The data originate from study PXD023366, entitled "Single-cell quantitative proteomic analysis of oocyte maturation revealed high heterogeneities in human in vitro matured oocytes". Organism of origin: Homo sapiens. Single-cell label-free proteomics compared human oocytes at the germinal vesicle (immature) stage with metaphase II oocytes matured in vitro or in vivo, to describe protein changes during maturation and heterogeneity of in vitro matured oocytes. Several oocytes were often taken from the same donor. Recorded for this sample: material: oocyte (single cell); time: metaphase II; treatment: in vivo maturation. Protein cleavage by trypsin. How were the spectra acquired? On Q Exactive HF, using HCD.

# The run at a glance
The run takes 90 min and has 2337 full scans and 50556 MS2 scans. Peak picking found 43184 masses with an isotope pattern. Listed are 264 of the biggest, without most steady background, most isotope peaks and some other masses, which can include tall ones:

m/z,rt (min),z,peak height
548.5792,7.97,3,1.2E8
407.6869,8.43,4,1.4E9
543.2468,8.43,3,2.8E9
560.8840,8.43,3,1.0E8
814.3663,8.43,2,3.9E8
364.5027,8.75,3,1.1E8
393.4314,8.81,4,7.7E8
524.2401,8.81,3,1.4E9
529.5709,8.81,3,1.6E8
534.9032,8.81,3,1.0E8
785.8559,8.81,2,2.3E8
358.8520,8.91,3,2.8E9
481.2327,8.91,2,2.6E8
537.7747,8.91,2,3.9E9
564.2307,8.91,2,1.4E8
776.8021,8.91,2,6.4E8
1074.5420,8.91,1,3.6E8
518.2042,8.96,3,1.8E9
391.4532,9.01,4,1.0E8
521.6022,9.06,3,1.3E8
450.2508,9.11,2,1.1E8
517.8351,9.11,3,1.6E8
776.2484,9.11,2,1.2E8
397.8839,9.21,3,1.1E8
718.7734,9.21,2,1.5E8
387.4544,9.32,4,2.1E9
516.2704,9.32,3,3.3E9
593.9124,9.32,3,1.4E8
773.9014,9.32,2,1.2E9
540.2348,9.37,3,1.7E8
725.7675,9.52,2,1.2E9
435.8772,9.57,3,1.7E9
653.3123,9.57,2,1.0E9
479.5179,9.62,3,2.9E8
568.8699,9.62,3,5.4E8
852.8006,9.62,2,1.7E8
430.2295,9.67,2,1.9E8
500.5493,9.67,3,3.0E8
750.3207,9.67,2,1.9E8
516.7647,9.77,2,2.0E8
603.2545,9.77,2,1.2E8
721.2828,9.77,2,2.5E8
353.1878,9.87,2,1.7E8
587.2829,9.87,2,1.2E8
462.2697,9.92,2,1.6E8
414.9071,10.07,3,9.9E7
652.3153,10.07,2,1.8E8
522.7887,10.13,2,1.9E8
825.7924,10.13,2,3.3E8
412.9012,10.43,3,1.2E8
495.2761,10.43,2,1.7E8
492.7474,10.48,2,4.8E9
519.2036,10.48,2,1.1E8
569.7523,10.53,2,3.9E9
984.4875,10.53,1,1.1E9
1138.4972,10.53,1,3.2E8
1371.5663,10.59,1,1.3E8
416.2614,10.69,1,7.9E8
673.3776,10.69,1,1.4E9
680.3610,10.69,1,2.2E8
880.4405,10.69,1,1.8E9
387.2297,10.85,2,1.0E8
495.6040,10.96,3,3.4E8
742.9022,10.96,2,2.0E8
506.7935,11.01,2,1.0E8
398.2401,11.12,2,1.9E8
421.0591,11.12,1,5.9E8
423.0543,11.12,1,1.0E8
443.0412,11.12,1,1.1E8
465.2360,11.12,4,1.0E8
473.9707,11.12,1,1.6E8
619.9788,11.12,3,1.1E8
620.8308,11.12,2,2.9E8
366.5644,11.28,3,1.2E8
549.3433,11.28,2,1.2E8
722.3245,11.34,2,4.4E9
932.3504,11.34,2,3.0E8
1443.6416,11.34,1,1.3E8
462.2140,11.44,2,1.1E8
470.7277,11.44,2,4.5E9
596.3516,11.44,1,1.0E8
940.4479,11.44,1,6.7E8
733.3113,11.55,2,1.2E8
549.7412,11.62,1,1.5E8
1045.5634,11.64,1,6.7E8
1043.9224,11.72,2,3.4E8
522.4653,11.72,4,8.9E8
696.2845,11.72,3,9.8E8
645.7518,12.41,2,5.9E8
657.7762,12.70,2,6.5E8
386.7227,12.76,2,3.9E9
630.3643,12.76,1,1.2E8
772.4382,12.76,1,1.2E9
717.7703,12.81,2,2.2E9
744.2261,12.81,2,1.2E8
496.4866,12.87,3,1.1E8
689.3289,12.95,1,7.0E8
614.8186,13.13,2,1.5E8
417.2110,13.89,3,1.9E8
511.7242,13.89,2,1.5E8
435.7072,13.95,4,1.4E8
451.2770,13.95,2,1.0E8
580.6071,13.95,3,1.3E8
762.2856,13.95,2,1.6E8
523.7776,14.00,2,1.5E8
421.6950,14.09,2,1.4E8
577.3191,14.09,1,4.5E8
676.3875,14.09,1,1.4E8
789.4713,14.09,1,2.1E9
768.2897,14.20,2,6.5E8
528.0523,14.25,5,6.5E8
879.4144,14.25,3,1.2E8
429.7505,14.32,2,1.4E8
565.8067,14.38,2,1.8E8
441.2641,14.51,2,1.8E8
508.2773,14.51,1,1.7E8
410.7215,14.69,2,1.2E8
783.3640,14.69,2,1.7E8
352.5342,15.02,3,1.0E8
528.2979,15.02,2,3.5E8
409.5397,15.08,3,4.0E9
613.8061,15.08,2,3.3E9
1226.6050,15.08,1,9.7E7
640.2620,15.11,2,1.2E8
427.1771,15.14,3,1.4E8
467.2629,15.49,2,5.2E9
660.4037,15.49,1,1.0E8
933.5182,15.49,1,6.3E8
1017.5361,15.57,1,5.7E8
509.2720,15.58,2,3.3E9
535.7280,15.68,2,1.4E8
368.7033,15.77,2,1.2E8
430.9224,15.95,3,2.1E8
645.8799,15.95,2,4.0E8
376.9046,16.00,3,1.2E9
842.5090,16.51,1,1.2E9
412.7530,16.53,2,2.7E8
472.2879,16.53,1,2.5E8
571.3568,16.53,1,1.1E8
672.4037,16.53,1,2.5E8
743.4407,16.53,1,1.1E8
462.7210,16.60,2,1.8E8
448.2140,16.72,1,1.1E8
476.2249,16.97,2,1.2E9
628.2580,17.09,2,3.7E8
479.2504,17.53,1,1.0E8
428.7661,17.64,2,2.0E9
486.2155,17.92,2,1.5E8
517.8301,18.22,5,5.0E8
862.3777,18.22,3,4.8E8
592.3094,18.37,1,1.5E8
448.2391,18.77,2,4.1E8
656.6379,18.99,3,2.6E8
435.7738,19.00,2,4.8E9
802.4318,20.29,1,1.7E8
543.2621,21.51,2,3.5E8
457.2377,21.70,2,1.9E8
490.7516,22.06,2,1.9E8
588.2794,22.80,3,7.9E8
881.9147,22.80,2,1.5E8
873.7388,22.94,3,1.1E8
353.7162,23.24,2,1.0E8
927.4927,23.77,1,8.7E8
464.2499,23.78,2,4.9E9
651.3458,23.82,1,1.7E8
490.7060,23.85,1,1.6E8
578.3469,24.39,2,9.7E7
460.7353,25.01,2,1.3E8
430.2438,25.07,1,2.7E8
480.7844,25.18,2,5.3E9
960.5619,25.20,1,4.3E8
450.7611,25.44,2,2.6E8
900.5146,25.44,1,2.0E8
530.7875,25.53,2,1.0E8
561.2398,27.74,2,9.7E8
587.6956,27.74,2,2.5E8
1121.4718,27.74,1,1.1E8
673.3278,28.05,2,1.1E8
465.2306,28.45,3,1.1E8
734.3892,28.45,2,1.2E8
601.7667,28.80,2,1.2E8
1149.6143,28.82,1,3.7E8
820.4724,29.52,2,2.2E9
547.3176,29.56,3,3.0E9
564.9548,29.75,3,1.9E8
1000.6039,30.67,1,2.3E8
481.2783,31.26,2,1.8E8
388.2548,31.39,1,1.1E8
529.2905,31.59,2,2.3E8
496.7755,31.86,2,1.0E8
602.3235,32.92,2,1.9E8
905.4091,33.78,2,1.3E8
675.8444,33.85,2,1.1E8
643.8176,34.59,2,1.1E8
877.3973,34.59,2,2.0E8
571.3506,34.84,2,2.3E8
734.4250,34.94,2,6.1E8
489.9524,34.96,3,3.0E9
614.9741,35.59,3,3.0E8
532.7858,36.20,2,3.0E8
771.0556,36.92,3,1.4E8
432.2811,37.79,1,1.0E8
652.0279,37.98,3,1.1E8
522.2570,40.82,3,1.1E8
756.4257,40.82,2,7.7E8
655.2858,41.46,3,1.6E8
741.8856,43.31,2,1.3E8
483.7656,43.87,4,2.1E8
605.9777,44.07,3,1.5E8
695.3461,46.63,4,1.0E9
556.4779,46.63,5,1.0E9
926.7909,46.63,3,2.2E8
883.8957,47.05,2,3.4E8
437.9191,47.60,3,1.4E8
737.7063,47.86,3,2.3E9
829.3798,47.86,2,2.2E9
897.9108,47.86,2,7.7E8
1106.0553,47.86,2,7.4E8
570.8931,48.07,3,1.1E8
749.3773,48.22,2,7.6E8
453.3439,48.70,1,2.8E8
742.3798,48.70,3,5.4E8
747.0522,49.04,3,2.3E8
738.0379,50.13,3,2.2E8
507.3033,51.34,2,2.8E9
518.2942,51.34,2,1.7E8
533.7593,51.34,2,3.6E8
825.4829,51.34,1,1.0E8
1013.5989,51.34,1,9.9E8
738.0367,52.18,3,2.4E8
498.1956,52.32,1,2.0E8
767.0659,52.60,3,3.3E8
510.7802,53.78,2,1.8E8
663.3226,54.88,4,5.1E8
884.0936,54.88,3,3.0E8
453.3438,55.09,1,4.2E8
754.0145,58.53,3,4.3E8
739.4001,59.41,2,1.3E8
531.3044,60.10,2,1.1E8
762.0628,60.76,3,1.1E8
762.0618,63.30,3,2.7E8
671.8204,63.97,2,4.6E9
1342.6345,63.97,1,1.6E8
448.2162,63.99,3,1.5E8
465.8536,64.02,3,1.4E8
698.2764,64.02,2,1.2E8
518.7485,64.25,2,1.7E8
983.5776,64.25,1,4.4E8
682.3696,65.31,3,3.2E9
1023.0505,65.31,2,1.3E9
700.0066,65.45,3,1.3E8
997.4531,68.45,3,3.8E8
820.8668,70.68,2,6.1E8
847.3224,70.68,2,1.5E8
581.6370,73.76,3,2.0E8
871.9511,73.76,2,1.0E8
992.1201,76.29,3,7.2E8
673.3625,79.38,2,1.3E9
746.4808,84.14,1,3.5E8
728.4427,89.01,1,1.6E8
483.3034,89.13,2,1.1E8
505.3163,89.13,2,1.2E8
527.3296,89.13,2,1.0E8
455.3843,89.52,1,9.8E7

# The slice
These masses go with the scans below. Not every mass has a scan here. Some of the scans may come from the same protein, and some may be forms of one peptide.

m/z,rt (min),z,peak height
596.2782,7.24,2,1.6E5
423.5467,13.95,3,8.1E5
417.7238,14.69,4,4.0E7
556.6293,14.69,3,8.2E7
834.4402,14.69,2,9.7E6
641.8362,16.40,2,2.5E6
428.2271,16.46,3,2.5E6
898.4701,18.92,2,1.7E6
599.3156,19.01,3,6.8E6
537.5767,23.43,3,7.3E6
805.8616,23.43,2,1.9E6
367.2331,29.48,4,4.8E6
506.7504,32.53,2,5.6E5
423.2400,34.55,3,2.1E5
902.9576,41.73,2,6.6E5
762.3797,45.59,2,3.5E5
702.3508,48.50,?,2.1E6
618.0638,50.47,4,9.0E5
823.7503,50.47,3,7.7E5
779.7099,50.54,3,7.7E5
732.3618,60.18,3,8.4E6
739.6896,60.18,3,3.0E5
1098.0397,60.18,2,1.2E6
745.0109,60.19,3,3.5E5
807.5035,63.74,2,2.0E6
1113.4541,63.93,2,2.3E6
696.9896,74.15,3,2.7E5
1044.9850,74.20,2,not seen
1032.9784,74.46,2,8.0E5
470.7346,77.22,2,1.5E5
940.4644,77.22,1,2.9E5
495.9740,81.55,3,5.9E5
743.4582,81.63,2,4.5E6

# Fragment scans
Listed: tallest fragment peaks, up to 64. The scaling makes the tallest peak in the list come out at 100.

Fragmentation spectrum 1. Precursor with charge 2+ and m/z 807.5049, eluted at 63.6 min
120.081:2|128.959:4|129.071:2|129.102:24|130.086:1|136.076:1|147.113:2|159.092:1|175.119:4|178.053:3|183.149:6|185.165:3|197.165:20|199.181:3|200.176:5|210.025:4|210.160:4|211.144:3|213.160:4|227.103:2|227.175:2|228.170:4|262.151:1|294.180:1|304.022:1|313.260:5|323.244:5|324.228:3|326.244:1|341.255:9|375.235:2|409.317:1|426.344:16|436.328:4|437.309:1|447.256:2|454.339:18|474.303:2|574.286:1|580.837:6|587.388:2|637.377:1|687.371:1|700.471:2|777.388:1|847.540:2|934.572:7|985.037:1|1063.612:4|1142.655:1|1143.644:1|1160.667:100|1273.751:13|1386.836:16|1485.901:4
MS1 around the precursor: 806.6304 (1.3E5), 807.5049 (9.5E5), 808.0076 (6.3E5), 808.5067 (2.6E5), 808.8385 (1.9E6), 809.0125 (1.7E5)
Ion assignments:
ion	m/z
imm(F)	120.081
y1	175.119
internal-VL-CO	185.165
internal-LL-CO	199.181
a2	200.176
b2-H2O	210.160
b2-NH3	211.144
internal-VL	213.160
internal-PE	227.103
internal-LL	227.175
b2	228.170
a3	313.260
b3-H2O	323.244
b3-NH3	324.228
internal-VLL	326.244
b3	341.255
y3	375.235
a4	426.344
b4-H2O	436.328
b4-NH3	437.309
b4	454.339
y4	474.303
internal-PESFL	574.286
y10++	580.837
y5	587.388
y11++	637.377
internal-PESFLI	687.371
y6	700.471
y7	847.540
y8	934.572
y9	1063.612
y10-H2O	1142.655
y10-NH3	1143.644
y10	1160.667
y11	1273.751
y12	1386.836
y13	1485.901
Ranking: {"KVLLPESFLIVTVR": 0.99}
Source protein: NACHT, LRR and PYD domains-containing protein 5 (NLRP5, P59047)

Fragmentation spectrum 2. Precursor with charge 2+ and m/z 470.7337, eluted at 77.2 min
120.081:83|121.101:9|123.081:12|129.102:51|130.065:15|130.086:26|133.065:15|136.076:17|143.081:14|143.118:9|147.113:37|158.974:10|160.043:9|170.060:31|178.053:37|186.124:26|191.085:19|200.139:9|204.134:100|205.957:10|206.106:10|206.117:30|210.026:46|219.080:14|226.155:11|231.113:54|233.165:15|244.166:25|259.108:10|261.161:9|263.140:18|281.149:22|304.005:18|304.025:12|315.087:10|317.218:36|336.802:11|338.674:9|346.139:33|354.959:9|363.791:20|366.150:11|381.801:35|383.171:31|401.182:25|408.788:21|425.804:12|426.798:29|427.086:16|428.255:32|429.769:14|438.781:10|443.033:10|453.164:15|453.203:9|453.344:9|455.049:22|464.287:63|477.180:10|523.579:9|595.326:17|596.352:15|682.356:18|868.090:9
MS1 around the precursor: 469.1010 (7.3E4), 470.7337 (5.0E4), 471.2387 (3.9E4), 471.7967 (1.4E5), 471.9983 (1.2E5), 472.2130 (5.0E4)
Ion assignments:
ion	m/z
imm(F)	120.081
y1-H2O	129.102
y1-NH3	130.086
y1	147.113
y2-H2O	186.124
y2	204.134
a2	231.113
b2	259.108
y3	317.218
b3	346.139
internal-FSM	366.150
y4	464.287
b4	477.180
y5	595.326
y6	682.356
Ranking: {"[Gln->pyro-Glu]-QFSMFLGK": 0.99}
Source protein: Glutathione S-transferase Mu 3 (GSTM3, P21266)

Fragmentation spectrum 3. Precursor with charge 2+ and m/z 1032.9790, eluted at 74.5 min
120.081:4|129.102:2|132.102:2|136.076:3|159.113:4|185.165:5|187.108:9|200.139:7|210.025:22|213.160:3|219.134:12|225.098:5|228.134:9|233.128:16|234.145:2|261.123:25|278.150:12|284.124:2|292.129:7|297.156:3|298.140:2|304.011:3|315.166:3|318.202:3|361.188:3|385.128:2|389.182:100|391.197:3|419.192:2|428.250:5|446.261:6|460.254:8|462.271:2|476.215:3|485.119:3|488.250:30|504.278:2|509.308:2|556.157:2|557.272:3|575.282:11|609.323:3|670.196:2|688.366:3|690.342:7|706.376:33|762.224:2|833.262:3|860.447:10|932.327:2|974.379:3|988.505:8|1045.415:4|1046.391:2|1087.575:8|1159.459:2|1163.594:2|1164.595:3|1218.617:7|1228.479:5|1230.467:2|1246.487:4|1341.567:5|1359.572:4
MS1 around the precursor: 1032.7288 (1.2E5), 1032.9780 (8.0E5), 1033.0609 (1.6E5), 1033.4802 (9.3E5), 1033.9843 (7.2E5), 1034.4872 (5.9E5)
Ion assignments:
ion	m/z
imm(F)	120.081
a2	159.113
b2	187.108
y4	504.278
y6	690.342
y8	860.447
y9	988.505
y10	1087.575
Ranking: {"SVFD[Dehydrated]GDDLM[Oxidation]VQGLGESELR": 0.10, "SVFDGD[Dehydrated]DLM[Oxidation]VQGLGESELR": 0.10, "SVFDGDD[Dehydrated]LM[Oxidation]VQGLGESELR": 0.10}
The fragments leave the site open.
Source protein: NACHT, LRR and PYD domains-containing protein 5 (NLRP5, P59047), if the peptide is right

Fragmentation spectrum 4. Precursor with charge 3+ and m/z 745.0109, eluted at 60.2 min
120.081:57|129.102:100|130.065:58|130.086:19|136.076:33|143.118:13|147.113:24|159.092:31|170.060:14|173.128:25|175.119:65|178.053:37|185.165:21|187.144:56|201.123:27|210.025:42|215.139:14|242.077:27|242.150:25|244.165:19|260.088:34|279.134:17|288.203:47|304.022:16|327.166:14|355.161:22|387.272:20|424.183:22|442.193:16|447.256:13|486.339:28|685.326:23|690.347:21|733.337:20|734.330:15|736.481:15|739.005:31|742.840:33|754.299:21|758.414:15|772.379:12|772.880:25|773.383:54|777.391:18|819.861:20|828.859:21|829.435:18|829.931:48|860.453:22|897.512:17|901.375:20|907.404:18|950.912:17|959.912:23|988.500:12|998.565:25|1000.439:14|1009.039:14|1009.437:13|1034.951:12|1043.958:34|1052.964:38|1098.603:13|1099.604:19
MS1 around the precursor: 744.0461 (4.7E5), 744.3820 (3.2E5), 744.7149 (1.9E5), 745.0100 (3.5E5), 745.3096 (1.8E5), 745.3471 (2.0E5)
Ion assignments:
ion	m/z
imm(F)	120.081
y1	175.119
y2	288.203
y6	690.347
y13-NH3++	734.330
p-H2O+++	739.005
y13++	742.840
y15-H2O++	819.861
y15++	828.859
y8	860.453
y17-H2O++	950.912
y17++	959.912
y9	988.500
y18-H2O++	1000.439
y18++	1009.437
y19-H2O++	1043.958
y19++	1052.964
Ranking: {"KSVFDGDDLMVQGLGESELR with a calcium ion in place of two protons (+37.947 Da) (unlocalised)": 0.90}
Source protein: NACHT, LRR and PYD domains-containing protein 5 (NLRP5, P59047)

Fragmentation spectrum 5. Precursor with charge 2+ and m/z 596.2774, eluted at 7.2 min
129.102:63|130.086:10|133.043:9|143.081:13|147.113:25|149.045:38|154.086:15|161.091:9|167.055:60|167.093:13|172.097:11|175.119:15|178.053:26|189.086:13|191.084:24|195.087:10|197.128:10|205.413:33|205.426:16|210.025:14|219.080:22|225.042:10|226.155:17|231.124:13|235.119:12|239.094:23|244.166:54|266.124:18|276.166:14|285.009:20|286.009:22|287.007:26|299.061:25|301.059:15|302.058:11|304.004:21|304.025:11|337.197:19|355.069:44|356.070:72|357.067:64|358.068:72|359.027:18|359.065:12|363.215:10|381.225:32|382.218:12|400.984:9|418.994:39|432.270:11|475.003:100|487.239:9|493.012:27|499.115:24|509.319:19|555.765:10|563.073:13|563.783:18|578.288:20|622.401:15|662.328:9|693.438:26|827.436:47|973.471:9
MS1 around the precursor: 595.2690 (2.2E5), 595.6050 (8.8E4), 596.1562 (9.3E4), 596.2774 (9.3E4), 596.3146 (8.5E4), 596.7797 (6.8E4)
Ion assignments:
ion	m/z
y1-H2O	129.102
y1-NH3	130.086
y1	147.113
a2	191.084
b2	219.080
y2-H2O	226.155
y2	244.166
y3-H2O	363.215
y3	381.225
y8++	487.239
b4	499.115
y4	509.319
y5	622.401
y6	693.438
y8	973.471
Ranking: {"M[Oxidation]AC[Trioxidation]EALKHPK": 0.90}
Source protein: NACHT, LRR and PYD domains-containing protein 5 (NLRP5, P59047)

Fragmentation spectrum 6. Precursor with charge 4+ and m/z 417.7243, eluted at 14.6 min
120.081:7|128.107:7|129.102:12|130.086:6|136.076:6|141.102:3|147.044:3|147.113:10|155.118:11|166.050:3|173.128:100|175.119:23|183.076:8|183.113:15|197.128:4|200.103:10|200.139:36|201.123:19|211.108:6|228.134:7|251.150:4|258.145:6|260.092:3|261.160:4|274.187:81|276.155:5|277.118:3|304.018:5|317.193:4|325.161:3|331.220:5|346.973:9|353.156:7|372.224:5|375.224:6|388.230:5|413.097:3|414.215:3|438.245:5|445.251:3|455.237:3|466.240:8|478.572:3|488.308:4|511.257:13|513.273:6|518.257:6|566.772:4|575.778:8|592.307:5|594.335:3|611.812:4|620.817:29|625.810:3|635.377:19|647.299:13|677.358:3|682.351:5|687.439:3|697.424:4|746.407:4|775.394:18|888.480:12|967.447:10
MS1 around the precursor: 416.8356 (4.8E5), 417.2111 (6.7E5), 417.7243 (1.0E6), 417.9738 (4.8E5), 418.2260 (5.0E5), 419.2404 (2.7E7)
Ion assignments:
ion	m/z
a2	173.128
y1	175.119
b2-H2O	183.113
internal-LN-CO	200.139
b2	201.123
internal-LN	228.134
internal-HL	251.150
internal-KE	258.145
y2	274.187
internal-GGTH	353.156
y11+++	414.215
b9-H2O++	438.245
y8++	513.273
y4	518.257
y10++	592.307
y11-H2O++	611.812
y11++	620.817
y5	647.299
y12++	677.358
y6	775.394
y7	888.480
Ranking: {"SLNLGGTHLKEEDVR": 0.99}
Source protein: NACHT, LRR and PYD domains-containing protein 5 (NLRP5, P59047)

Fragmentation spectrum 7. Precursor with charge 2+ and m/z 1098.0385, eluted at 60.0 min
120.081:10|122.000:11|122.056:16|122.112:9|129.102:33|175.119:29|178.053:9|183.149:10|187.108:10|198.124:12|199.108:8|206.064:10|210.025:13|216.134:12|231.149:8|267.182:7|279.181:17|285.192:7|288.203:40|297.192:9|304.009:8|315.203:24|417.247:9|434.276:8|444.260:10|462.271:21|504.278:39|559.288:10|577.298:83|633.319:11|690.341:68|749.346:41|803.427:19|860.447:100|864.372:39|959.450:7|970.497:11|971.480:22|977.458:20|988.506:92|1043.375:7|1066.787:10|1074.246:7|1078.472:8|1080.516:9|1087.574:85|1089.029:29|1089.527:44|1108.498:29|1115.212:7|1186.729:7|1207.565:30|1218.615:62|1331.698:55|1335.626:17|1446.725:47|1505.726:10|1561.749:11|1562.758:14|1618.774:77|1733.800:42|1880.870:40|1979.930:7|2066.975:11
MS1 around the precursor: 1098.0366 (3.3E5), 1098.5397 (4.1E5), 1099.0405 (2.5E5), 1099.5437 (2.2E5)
Against scan 4, this peptide measures about 37.95 Da lighter. The peaks in common include that scan's y1, y2, y6, y8 and y9.
Ion assignments:
ion	m/z
imm(F)	120.081
y1	175.119
internal-SV	187.108
b2-H2O	198.124
b2-NH3	199.108
b2	216.134
y2	288.203
b3-H2O	297.192
b3	315.203
y3	417.247
a4	434.276
b4-H2O	444.260
b4	462.271
y4	504.278
b5-H2O	559.288
b5	577.298
y5	633.319
y6	690.341
b7	749.346
y7	803.427
y8	860.447
b8	864.372
b9-H2O	959.450
y9-H2O	970.497
y9-NH3	971.480
b9	977.458
y9	988.506
y10	1087.574
p-H2O++	1089.029
p-NH3++	1089.527
b10	1108.498
b11	1207.565
y11	1218.615
y12	1331.698
b12	1335.626
y13	1446.725
b14	1505.726
y14	1561.749
b15	1562.758
y15	1618.774
y16	1733.800
y17	1880.870
y18	1979.930
y19	2066.975
Ranking: {"KSVFDGDDLMVQGLGESELR": 0.99}
Source protein: NACHT, LRR and PYD domains-containing protein 5 (NLRP5, P59047)

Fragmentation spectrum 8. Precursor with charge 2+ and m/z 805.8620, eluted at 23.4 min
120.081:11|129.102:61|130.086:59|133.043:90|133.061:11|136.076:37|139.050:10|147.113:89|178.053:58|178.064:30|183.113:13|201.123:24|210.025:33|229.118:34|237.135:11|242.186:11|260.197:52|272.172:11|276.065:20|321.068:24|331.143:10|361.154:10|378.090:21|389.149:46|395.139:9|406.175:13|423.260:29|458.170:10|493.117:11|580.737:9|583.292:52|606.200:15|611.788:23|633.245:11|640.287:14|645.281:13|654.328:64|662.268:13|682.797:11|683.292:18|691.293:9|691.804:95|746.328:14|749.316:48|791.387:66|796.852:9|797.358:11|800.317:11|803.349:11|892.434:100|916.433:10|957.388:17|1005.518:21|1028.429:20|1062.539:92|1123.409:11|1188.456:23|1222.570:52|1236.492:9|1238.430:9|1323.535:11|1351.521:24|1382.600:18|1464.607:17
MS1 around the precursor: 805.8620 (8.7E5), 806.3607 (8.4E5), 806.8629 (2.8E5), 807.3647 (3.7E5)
Ion assignments:
ion	m/z
y1-H2O	129.102
y1-NH3	130.086
imm(C(cam))	133.043
imm(Y)	136.076
y1	147.113
a2	201.123
b2	229.118
y2-H2O	242.186
y2	260.197
internal-DC[Carbamidomethyl]	276.065
internal-C[Carbamidomethyl]C[Carbamidomethyl]	321.068
internal-C[Carbamidomethyl]GL	331.143
a3	361.154
internal-C[Carbamidomethyl]C[Carbamidomethyl]G	378.090
b3	389.149
internal-AC[Carbamidomethyl]Y	395.139
y3	423.260
internal-DC[Carbamidomethyl]C[Carbamidomethyl]G	493.117
y4	583.292
b5	606.200
y10++	611.788
y5	654.328
y11-H2O++	682.797
y11-NH3++	683.292
y11++	691.804
y12++	749.316
y6	791.387
p-H2O++	796.852
p-H2O++ 13C	797.358
y7	892.434
b8	957.388
y8	1005.518
b9	1028.429
y9	1062.539
b10	1188.456
y10	1222.570
a11	1323.535
b11	1351.521
y11	1382.600
b12	1464.607
Ranking: {"LDC[Carbamidomethyl]C[Carbamidomethyl]GLTHAC[Carbamidomethyl]YLK": 0.99}
Source protein: NACHT, LRR and PYD domains-containing protein 5 (NLRP5, P59047)

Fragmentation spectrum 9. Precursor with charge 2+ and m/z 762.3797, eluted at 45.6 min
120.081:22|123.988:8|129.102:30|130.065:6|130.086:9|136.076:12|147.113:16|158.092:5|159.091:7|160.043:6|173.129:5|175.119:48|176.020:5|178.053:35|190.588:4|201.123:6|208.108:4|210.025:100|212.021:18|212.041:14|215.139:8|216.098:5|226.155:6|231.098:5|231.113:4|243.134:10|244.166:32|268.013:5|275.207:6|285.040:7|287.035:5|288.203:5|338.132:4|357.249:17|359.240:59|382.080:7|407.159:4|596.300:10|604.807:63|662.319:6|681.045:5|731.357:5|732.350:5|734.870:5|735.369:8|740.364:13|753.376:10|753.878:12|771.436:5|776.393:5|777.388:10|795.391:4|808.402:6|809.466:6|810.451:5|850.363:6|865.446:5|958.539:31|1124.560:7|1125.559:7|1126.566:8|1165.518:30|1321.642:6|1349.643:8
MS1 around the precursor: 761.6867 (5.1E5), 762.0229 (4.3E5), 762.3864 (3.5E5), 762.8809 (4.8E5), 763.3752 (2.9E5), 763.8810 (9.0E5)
Ion assignments:
ion	m/z
y1-NH3	158.092
a2	173.129
y1	175.119
b2	201.123
y2	288.203
b3	338.132
y3	359.240
y12++	662.319
p-H2O++	753.376
p-H2O++ 13C	753.878
y7	771.436
b11	1165.518
a13	1321.642
b13	1349.643
Ranking: {"VTDQGVMPLSDALR, carrying a sodium ion in place of a proton (+21.982 Da) at an undetermined site": 0.90}
Source protein: NACHT, LRR and PYD domains-containing protein 5 (NLRP5, P59047)

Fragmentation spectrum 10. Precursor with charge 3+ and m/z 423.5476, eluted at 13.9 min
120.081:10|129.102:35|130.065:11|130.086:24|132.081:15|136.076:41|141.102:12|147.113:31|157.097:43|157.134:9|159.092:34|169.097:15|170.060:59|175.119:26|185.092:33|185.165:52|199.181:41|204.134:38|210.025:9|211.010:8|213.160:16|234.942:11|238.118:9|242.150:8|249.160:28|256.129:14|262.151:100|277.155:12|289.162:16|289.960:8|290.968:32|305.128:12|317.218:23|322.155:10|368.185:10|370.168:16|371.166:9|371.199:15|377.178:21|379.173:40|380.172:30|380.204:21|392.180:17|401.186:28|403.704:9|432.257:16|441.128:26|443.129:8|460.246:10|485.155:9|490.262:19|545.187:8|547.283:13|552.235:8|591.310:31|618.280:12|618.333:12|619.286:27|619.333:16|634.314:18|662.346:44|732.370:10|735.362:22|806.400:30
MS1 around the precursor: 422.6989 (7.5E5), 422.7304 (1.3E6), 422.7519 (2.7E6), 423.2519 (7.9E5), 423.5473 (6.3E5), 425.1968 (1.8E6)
Ion assignments:
ion	m/z
imm(Y)	136.076
imm(W)	159.092
y1	175.119
a2	322.155
y6++	368.185
y7++	403.704
y3	432.257
y8++	460.246
y4	547.283
y5	634.314
y6	735.362
y7	806.400
Ranking: {"WYLATSDKER": 0.99}
Source protein: AP-1 complex subunit sigma-1A (AP1S1, P61966)

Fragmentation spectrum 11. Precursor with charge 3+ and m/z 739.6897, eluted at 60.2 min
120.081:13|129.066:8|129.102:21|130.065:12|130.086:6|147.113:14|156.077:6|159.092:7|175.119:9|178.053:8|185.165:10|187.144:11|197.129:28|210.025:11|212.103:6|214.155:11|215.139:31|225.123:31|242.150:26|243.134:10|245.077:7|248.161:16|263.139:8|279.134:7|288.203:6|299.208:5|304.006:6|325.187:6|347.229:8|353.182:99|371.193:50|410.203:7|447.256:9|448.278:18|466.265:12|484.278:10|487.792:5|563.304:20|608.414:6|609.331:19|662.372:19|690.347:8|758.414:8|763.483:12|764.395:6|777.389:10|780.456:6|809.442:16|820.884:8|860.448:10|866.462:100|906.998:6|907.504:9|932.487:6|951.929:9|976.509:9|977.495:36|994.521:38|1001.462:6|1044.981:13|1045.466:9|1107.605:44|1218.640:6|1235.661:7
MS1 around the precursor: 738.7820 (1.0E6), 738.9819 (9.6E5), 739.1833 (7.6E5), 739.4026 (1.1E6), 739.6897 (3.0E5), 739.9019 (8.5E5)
Ion assignments:
ion	m/z
imm(F)	120.081
y1	175.119
y2	288.203
y6	690.347
y15++	820.884
y8	860.448
y17++	951.929
y18++	1001.462
y19++	1044.981
Ranking: {"KSVFDGDDLMVQGLGESELR + a sodium ion in place of a proton (+21.982 Da) (site open)": 0.40}
Source protein: NACHT, LRR and PYD domains-containing protein 5 (NLRP5, P59047), if the peptide is right

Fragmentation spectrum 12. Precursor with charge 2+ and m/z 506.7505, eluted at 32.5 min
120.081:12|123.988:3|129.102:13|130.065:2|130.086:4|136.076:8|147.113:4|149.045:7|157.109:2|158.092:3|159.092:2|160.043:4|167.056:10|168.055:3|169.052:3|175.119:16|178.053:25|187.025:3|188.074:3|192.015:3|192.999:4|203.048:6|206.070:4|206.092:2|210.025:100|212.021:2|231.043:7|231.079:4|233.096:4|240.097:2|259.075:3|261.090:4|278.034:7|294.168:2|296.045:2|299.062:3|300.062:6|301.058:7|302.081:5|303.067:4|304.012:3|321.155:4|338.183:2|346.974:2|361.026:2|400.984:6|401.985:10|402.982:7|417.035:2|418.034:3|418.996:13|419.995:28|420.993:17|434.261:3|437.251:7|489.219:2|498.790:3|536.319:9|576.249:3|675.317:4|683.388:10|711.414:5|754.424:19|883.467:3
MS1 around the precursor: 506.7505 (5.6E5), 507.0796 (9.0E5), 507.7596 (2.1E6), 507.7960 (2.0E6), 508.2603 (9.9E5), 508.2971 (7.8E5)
Ion assignments:
ion	m/z
imm(F)	120.081
imm(Y)	136.076
y1-H2O	157.109
y1-NH3	158.092
y1	175.119
a2	231.079
b2	259.075
y2-NH3	321.155
y2	338.183
y3	437.251
y4	536.319
b5	576.249
b6	675.317
y5	683.388
y6	754.424
Ranking: {"M[Oxidation]E[Dehydrated]AFVVYR": 0.90}
Source protein: Prostaglandin reductase 1 (PTGR1, Q14914)

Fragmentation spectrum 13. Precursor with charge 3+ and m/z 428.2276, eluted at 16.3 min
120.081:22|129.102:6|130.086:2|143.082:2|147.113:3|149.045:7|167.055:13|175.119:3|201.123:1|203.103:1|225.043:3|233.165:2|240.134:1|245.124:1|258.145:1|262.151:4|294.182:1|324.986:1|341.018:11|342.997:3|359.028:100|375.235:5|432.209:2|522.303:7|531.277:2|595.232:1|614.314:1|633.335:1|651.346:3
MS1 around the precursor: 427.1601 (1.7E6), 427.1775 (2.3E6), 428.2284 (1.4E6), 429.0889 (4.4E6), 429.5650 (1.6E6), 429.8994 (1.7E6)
Ion assignments:
ion	m/z
imm(F)	120.081
y1	175.119
b2-H2O	240.134
y2-NH3	245.124
b2	258.145
y2	262.151
y3	375.235
b4	432.209
y4	522.303
b5	531.277
b6-H2O	614.314
y5-H2O	633.335
y5	651.346
Ranking: {"KESSVTEFISR": 0.99}
Source protein: NACHT, LRR and PYD domains-containing protein 5 (NLRP5, P59047)

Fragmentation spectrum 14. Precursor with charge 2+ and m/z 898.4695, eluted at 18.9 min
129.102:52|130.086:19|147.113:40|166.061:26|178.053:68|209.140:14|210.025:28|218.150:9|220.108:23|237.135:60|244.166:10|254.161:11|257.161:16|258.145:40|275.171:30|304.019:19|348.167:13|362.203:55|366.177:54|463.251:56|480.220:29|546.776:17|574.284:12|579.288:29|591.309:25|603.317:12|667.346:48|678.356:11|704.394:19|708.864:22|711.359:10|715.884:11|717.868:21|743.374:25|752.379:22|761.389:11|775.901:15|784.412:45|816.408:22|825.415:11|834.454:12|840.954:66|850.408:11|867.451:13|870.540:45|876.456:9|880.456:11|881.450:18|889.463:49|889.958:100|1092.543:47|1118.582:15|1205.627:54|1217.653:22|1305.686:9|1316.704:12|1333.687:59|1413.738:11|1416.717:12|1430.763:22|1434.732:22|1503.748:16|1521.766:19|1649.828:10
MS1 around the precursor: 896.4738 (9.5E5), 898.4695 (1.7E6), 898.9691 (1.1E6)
Ion assignments:
ion	m/z
y1-H2O	129.102
y1-NH3	130.086
y1	147.113
y2-H2O	257.161
y2-NH3	258.145
y2	275.171
b9++	546.776
y4-NH3	574.284
y4	591.309
b10++	603.317
y5	704.394
b12-H2O++	752.379
b12++	761.389
b13-H2O++	816.408
b13++	825.415
y13++	834.454
p-H2O++	889.463
p-NH3++	889.958
b9	1092.543
b10	1205.627
b12-H2O	1503.748
b12	1521.766
b13	1649.828
Ranking: {"QLTRM[Oxidation]LADFLRC[Carbamidomethyl]QK": 0.85}
Source protein: Regulation of nuclear pre-mRNA domain-containing protein 1A (RPRD1A, Q96P16)

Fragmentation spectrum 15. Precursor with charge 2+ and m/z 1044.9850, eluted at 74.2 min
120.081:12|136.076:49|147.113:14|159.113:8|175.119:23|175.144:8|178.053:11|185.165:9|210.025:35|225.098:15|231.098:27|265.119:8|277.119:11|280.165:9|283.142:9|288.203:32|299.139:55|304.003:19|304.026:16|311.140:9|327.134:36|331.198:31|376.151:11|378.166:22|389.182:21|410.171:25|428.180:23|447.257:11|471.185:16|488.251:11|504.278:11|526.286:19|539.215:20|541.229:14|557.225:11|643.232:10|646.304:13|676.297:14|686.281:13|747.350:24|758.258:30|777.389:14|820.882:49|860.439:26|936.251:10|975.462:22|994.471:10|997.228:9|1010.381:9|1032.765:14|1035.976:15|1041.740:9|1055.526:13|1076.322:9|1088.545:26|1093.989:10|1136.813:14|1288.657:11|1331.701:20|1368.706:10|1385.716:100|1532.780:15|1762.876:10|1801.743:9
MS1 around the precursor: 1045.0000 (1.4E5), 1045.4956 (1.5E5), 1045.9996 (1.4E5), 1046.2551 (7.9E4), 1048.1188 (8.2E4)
Ion assignments:
ion	m/z
imm(F)	120.081
a2	159.113
y1	175.119
y2	288.203
b4	471.185
y4	504.278
b6	643.232
b7	758.258
y8	860.439
p-H2O++	1035.976
y12	1331.701
b17	1801.743
Ranking: {"SVFDGDDLMVQGLGESELR + a sodium ion in place of a proton (+21.982 Da) (site open)": 0.40}
Source protein: NACHT, LRR and PYD domains-containing protein 5 (NLRP5, P59047), if the peptide is right

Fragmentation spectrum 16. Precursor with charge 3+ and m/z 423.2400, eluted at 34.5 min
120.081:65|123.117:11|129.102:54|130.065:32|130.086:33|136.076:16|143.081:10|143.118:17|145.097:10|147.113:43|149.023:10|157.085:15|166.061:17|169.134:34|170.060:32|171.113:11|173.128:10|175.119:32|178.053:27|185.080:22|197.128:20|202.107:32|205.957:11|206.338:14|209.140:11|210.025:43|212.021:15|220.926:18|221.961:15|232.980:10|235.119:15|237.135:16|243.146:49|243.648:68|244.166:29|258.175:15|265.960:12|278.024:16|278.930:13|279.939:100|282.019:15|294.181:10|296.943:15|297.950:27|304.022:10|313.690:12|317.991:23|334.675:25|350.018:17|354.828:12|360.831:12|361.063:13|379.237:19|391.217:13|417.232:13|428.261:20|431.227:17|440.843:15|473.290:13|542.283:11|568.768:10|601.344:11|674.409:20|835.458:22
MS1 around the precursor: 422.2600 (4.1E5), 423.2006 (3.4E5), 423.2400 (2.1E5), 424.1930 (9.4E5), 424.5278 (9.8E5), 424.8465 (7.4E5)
Ion assignments:
ion	m/z
imm(F)	120.081
y1-H2O	129.102
y1-NH3	130.086
y1	147.113
a2	169.134
b2	197.128
y2	294.181
p-H2O+++	417.232
b8++	431.227
y5	601.344
y7	835.458
Ranking: {"PVVHPHGHIFK": 0.85}
Source protein: Tubulin--tyrosine ligase-like protein 12 (TTLL12, Q14166)

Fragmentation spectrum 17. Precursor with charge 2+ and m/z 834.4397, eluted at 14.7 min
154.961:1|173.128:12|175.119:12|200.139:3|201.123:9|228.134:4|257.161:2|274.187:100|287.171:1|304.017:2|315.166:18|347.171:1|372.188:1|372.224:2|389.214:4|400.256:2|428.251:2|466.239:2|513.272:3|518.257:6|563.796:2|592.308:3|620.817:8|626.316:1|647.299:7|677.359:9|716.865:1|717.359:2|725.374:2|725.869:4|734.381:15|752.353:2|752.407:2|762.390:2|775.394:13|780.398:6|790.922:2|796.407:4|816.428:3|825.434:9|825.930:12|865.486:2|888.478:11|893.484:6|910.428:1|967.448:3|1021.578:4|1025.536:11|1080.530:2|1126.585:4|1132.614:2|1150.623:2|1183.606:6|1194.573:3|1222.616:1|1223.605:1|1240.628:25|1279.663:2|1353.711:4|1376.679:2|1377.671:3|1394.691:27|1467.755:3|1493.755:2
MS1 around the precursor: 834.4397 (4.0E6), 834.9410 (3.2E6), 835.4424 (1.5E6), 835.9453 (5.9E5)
The same neutral mass as scan 6, at another charge and at about the same time. Recurring here: that scan's y4, y5, y6, y7, y8++, y10++, y11++ and y12++.
Ion assignments:
ion	m/z
a2	173.128
y1	175.119
internal-LN-CO	200.139
b2	201.123
internal-LN	228.134
y2-NH3	257.161
y2	274.187
a3	287.171
b3	315.166
y3-NH3	372.188
y3	389.214
a4	400.256
b4	428.251
y8++	513.272
y4	518.257
y9++	563.796
y10++	592.308
y11++	620.817
b7-NH3	626.316
y5	647.299
y12++	677.359
y13-H2O++	725.374
y13-NH3++	725.869
y13++	734.381
a8	752.407
b8-H2O	762.390
y6	775.394
b8	780.398
y14++	790.922
p-H2O++	825.434
p-NH3++	825.930
a9	865.486
y7	888.478
b9	893.484
b10	1021.578
y8	1025.536
y9	1126.585
b11-H2O	1132.614
b11	1150.623
y10	1183.606
y11-H2O	1222.616
y11-NH3	1223.605
y11	1240.628
b12	1279.663
y12	1353.711
b13-H2O	1376.679
b13-NH3	1377.671
b13	1394.691
y13	1467.755
b14	1493.755
Ranking: {"SLNLGGTHLKEEDVR": 0.99}
Source protein: NACHT, LRR and PYD domains-containing protein 5 (NLRP5, P59047)

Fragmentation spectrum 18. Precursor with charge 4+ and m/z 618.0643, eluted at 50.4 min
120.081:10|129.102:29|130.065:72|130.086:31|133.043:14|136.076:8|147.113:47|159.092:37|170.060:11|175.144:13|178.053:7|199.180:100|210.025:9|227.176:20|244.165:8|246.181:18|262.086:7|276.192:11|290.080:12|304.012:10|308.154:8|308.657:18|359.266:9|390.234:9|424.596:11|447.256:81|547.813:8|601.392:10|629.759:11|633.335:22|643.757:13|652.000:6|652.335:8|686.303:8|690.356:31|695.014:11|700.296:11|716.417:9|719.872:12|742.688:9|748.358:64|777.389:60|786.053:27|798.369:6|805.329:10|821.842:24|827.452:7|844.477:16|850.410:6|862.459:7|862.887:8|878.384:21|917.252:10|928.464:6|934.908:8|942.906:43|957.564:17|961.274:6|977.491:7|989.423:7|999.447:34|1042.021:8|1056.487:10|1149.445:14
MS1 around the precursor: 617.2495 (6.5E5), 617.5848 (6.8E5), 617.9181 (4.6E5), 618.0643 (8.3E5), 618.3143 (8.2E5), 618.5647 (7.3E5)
Ion assignments:
ion	m/z
y1-H2O	129.102
y1-NH3	130.086
imm(C(cam))	133.043
y1	147.113
a2	199.180
b2	227.176
y2	246.181
y3	359.266
y9++	547.813
y5	601.392
y16+++	652.000
y16+++ 13C	652.335
y17+++	695.014
y6	716.417
y12++	719.872
y18+++	748.358
y19+++	786.053
y7-NH3	827.452
y7	844.477
y8	957.564
y16++	977.491
y17++	1042.021
Ranking: {"LLC[Carbamidomethyl]EVMREPSC[Carbamidomethyl]HLQDLELVK": 0.99}
Source protein: NACHT, LRR and PYD domains-containing protein 5 (NLRP5, P59047)

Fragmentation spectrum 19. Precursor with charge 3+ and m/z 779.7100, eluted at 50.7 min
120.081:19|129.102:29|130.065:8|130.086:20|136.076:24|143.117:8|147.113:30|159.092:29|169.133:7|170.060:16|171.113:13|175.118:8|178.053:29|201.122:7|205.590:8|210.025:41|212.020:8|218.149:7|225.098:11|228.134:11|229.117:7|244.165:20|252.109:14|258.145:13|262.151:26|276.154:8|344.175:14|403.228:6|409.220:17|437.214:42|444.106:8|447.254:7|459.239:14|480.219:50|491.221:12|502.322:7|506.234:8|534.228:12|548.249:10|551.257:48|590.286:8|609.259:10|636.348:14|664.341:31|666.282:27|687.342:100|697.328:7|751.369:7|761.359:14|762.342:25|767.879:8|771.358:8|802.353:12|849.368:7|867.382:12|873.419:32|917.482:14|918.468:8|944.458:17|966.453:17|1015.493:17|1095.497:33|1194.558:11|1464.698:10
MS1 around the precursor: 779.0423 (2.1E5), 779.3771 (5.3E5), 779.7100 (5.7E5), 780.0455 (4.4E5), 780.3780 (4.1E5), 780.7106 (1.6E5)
Ion assignments:
ion	m/z
a2	143.117
imm(W)	159.092
b2	171.113
y1	175.118
y2	262.151
y7++	344.175
y8++	437.214
y5	491.221
b5-H2O	534.228
b10++	548.249
y6	590.286
y7	687.342
b13++	697.328
b8-H2O	849.368
b8	867.382
y8	873.419
y9	944.458
b9	966.453
y10	1015.493
b10	1095.497
b11	1194.558
b14	1464.698
Ranking: {"GLEDHESVVEVQAAWPVGGDSR": 0.99}
Source protein: Growth factor receptor-bound protein 7 (GRB7, Q14451)

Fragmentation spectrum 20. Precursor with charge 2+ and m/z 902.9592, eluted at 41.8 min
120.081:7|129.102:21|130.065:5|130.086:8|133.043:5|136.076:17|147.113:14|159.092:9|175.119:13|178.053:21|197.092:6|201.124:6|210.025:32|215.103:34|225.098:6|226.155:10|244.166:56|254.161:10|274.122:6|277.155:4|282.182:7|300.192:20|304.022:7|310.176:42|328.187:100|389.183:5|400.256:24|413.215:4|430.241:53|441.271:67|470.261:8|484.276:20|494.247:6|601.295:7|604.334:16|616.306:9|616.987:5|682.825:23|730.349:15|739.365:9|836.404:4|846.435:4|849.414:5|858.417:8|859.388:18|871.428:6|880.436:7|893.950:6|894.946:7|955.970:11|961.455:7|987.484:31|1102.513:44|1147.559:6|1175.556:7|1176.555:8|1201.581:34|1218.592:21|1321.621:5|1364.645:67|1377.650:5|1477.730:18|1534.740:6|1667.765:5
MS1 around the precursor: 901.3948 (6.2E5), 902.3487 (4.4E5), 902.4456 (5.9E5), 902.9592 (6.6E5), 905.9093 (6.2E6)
Ion assignments:
ion	m/z
imm(Y)	136.076
y1	175.119
b2-H2O	197.092
b2	215.103
internal-IY	277.155
a3	300.192
b3-H2O	310.176
b3	328.187
y4-NH3	413.215
y4	430.241
b4	441.271
y9++	494.247
y11++	601.295
b5	604.334
y6	616.306
y12++	682.825
y7	730.349
y13++	739.365
y15++	846.435
y8	859.388
p-H2O++	893.950
y9	987.484
y10	1102.513
y11	1201.581
y12	1364.645
y13	1477.730
Ranking: {"[Acetyl]-ATLIYVDKENGEPGTR": 0.99}
Source protein: Securin (PTTG1, O95997)

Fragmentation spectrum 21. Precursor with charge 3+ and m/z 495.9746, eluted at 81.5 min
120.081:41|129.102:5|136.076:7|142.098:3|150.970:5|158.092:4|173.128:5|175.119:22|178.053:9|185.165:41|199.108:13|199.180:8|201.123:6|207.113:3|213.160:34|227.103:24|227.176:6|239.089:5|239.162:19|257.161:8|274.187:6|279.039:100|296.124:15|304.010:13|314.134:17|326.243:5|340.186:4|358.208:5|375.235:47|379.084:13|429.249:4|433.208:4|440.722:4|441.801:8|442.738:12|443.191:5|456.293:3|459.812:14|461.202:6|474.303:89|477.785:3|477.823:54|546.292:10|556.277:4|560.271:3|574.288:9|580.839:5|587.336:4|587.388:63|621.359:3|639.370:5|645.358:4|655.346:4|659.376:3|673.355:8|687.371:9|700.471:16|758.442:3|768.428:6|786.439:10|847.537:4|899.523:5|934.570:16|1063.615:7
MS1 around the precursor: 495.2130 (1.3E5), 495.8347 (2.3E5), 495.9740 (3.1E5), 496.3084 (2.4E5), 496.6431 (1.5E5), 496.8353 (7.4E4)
Compared with scan 1, this peptide measures about 128.09 Da lighter. Recurring here: scan 1's y3, y4, y5, y6, y7, y8, y9 and y10++. Shifted by that mass: scan 1's b3 to 213.160 (b2 here), b4 to 326.243 (b3 here).
Ion assignments:
ion	m/z
imm(F)	120.081
y1-NH3	158.092
internal-VT-CO	173.128
y1	175.119
a2	185.165
internal-PE-CO	199.108
internal-LL-CO	199.180
internal-VT	201.123
b2	213.160
internal-PE	227.103
internal-LL	227.176
y2-NH3	257.161
y2	274.187
internal-PES-H2O	296.124
internal-PES	314.134
b3	326.243
internal-LPE	340.186
y3-NH3	358.208
y3	375.235
y4-H2O	456.293
internal-PESF	461.202
y4	474.303
internal-PESFL	574.288
y10++	580.839
y5	587.388
b6-H2O	621.359
b6	639.370
internal-PESFLI	687.371
y6	700.471
a7	758.442
b7-H2O	768.428
b7	786.439
y7	847.537
b8	899.523
y8	934.570
y9	1063.615
Ranking: {"VLLPESFLIVTVR": 0.99}
Source protein: NACHT, LRR and PYD domains-containing protein 5 (NLRP5, P59047)

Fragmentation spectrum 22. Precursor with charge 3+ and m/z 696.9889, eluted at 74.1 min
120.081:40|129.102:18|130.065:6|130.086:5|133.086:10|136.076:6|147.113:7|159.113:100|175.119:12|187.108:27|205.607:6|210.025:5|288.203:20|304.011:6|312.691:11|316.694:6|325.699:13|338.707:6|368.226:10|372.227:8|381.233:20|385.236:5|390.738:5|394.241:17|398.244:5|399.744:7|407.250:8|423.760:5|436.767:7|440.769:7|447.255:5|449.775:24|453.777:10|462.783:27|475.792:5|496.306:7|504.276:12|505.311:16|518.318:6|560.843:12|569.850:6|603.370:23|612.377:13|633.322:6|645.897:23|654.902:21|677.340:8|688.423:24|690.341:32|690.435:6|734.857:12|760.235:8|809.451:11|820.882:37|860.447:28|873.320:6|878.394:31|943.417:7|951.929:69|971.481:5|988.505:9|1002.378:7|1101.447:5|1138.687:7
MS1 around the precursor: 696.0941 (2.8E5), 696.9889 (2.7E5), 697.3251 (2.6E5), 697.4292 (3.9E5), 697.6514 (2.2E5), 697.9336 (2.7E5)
Compared with scan 7, this peptide measures about 106.12 Da lighter. Shared peaks include scan 7's y1, y2, y4, y5, y6, y8 and y9. Moved by the same mass: scan 7's b10 to 1002.378 (b9 here), b11 to 1101.447 (b10 here).
Ion assignments:
ion	m/z
imm(F)	120.081
a2	159.113
y1	175.119
b2	187.108
y2	288.203
y4	504.276
y5	633.322
y6	690.341
y13++	734.857
y15++	820.882
y8	860.447
y16++	878.394
y17-NH3++	943.417
y17++	951.929
y9-NH3	971.481
y9	988.505
b9	1002.378
b10	1101.447
Ranking: {"SVFDGDDLMVQGLGESELR, carrying a sodium ion in place of a proton (+21.982 Da) at an undetermined site": 0.90}
Source protein: NACHT, LRR and PYD domains-containing protein 5 (NLRP5, P59047)

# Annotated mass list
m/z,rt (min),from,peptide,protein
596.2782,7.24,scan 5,M[Oxidation]AC[Trioxidation]EALKHPK,NLRP5
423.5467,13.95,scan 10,WYLATSDKER,AP1S1
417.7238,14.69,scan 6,SLNLGGTHLKEEDVR,NLRP5
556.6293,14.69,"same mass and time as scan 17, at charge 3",SLNLGGTHLKEEDVR,NLRP5
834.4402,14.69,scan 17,SLNLGGTHLKEEDVR,NLRP5
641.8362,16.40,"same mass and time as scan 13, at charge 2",KESSVTEFISR,NLRP5
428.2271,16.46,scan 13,KESSVTEFISR,NLRP5
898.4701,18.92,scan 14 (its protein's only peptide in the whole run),QLTRM[Oxidation]LADFLRC[Carbamidomethyl]QK,RPRD1A (rests on one peptide)
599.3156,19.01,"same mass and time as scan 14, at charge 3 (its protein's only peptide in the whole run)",QLTRM[Oxidation]LADFLRC[Carbamidomethyl]QK,RPRD1A (rests on one peptide)
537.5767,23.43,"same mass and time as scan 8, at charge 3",LDC[Carbamidomethyl]C[Carbamidomethyl]GLTHAC[Carbamidomethyl]YLK,NLRP5
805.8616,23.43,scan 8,LDC[Carbamidomethyl]C[Carbamidomethyl]GLTHAC[Carbamidomethyl]YLK,NLRP5
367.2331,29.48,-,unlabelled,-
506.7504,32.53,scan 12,M[Oxidation]E[Dehydrated]AFVVYR,PTGR1
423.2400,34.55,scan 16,PVVHPHGHIFK,TTLL12
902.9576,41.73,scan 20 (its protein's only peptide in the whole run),[Acetyl]-ATLIYVDKENGEPGTR,PTTG1 (rests on one peptide)
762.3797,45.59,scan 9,VTDQGVMPLSDALR with a sodium ion in place of a proton (+21.982 Da); the site is not settled,NLRP5
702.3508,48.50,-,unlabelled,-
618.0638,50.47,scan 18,LLC[Carbamidomethyl]EVMREPSC[Carbamidomethyl]HLQDLELVK,NLRP5
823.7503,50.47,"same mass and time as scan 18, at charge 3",LLC[Carbamidomethyl]EVMREPSC[Carbamidomethyl]HLQDLELVK,NLRP5
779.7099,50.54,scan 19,GLEDHESVVEVQAAWPVGGDSR,GRB7
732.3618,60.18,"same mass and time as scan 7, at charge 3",KSVFDGDDLMVQGLGESELR,NLRP5
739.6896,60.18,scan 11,"KSVFDGDDLMVQGLGESELR and a sodium ion in place of a proton (+21.982 Da), position not fixed by the fragments (only a guess)","NLRP5, if the peptide is right"
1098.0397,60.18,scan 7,KSVFDGDDLMVQGLGESELR,NLRP5
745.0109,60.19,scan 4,KSVFDGDDLMVQGLGESELR with a calcium ion in place of two protons (+37.947 Da) (unlocalised),NLRP5
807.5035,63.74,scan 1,KVLLPESFLIVTVR,NLRP5
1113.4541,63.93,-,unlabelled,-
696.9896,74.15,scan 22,"SVFDGDDLMVQGLGESELR, carrying a sodium ion in place of a proton (+21.982 Da) at an undetermined site",NLRP5
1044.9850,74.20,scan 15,SVFDGDDLMVQGLGESELR with a sodium ion in place of a proton (+21.982 Da); the site is not settled (only a guess),"NLRP5, if the peptide is right"
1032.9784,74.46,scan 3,SVFD[Dehydrated]GDDLM[Oxidation]VQGLGESELR (only a guess),"NLRP5, if the peptide is right"
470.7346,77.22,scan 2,[Gln->pyro-Glu]-QFSMFLGK,GSTM3
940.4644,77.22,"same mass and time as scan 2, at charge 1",[Gln->pyro-Glu]-QFSMFLGK,GSTM3
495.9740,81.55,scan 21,VLLPESFLIVTVR,NLRP5
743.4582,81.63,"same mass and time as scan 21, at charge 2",VLLPESFLIVTVR,NLRP5

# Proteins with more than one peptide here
- Scans 1, 4, 5, 6, 7, 8, 9, 13, 17, 18, 21 and 22: 10 peptides of NACHT, LRR and PYD domains-containing protein 5 (NLRP5, P59047). These scans cover residues 328-338, 397-410, 543-562, 841-865, 873-885, 906-919 and 1027-1046 of its 1200 residues. Scans 3, 11 and 15 may belong here too.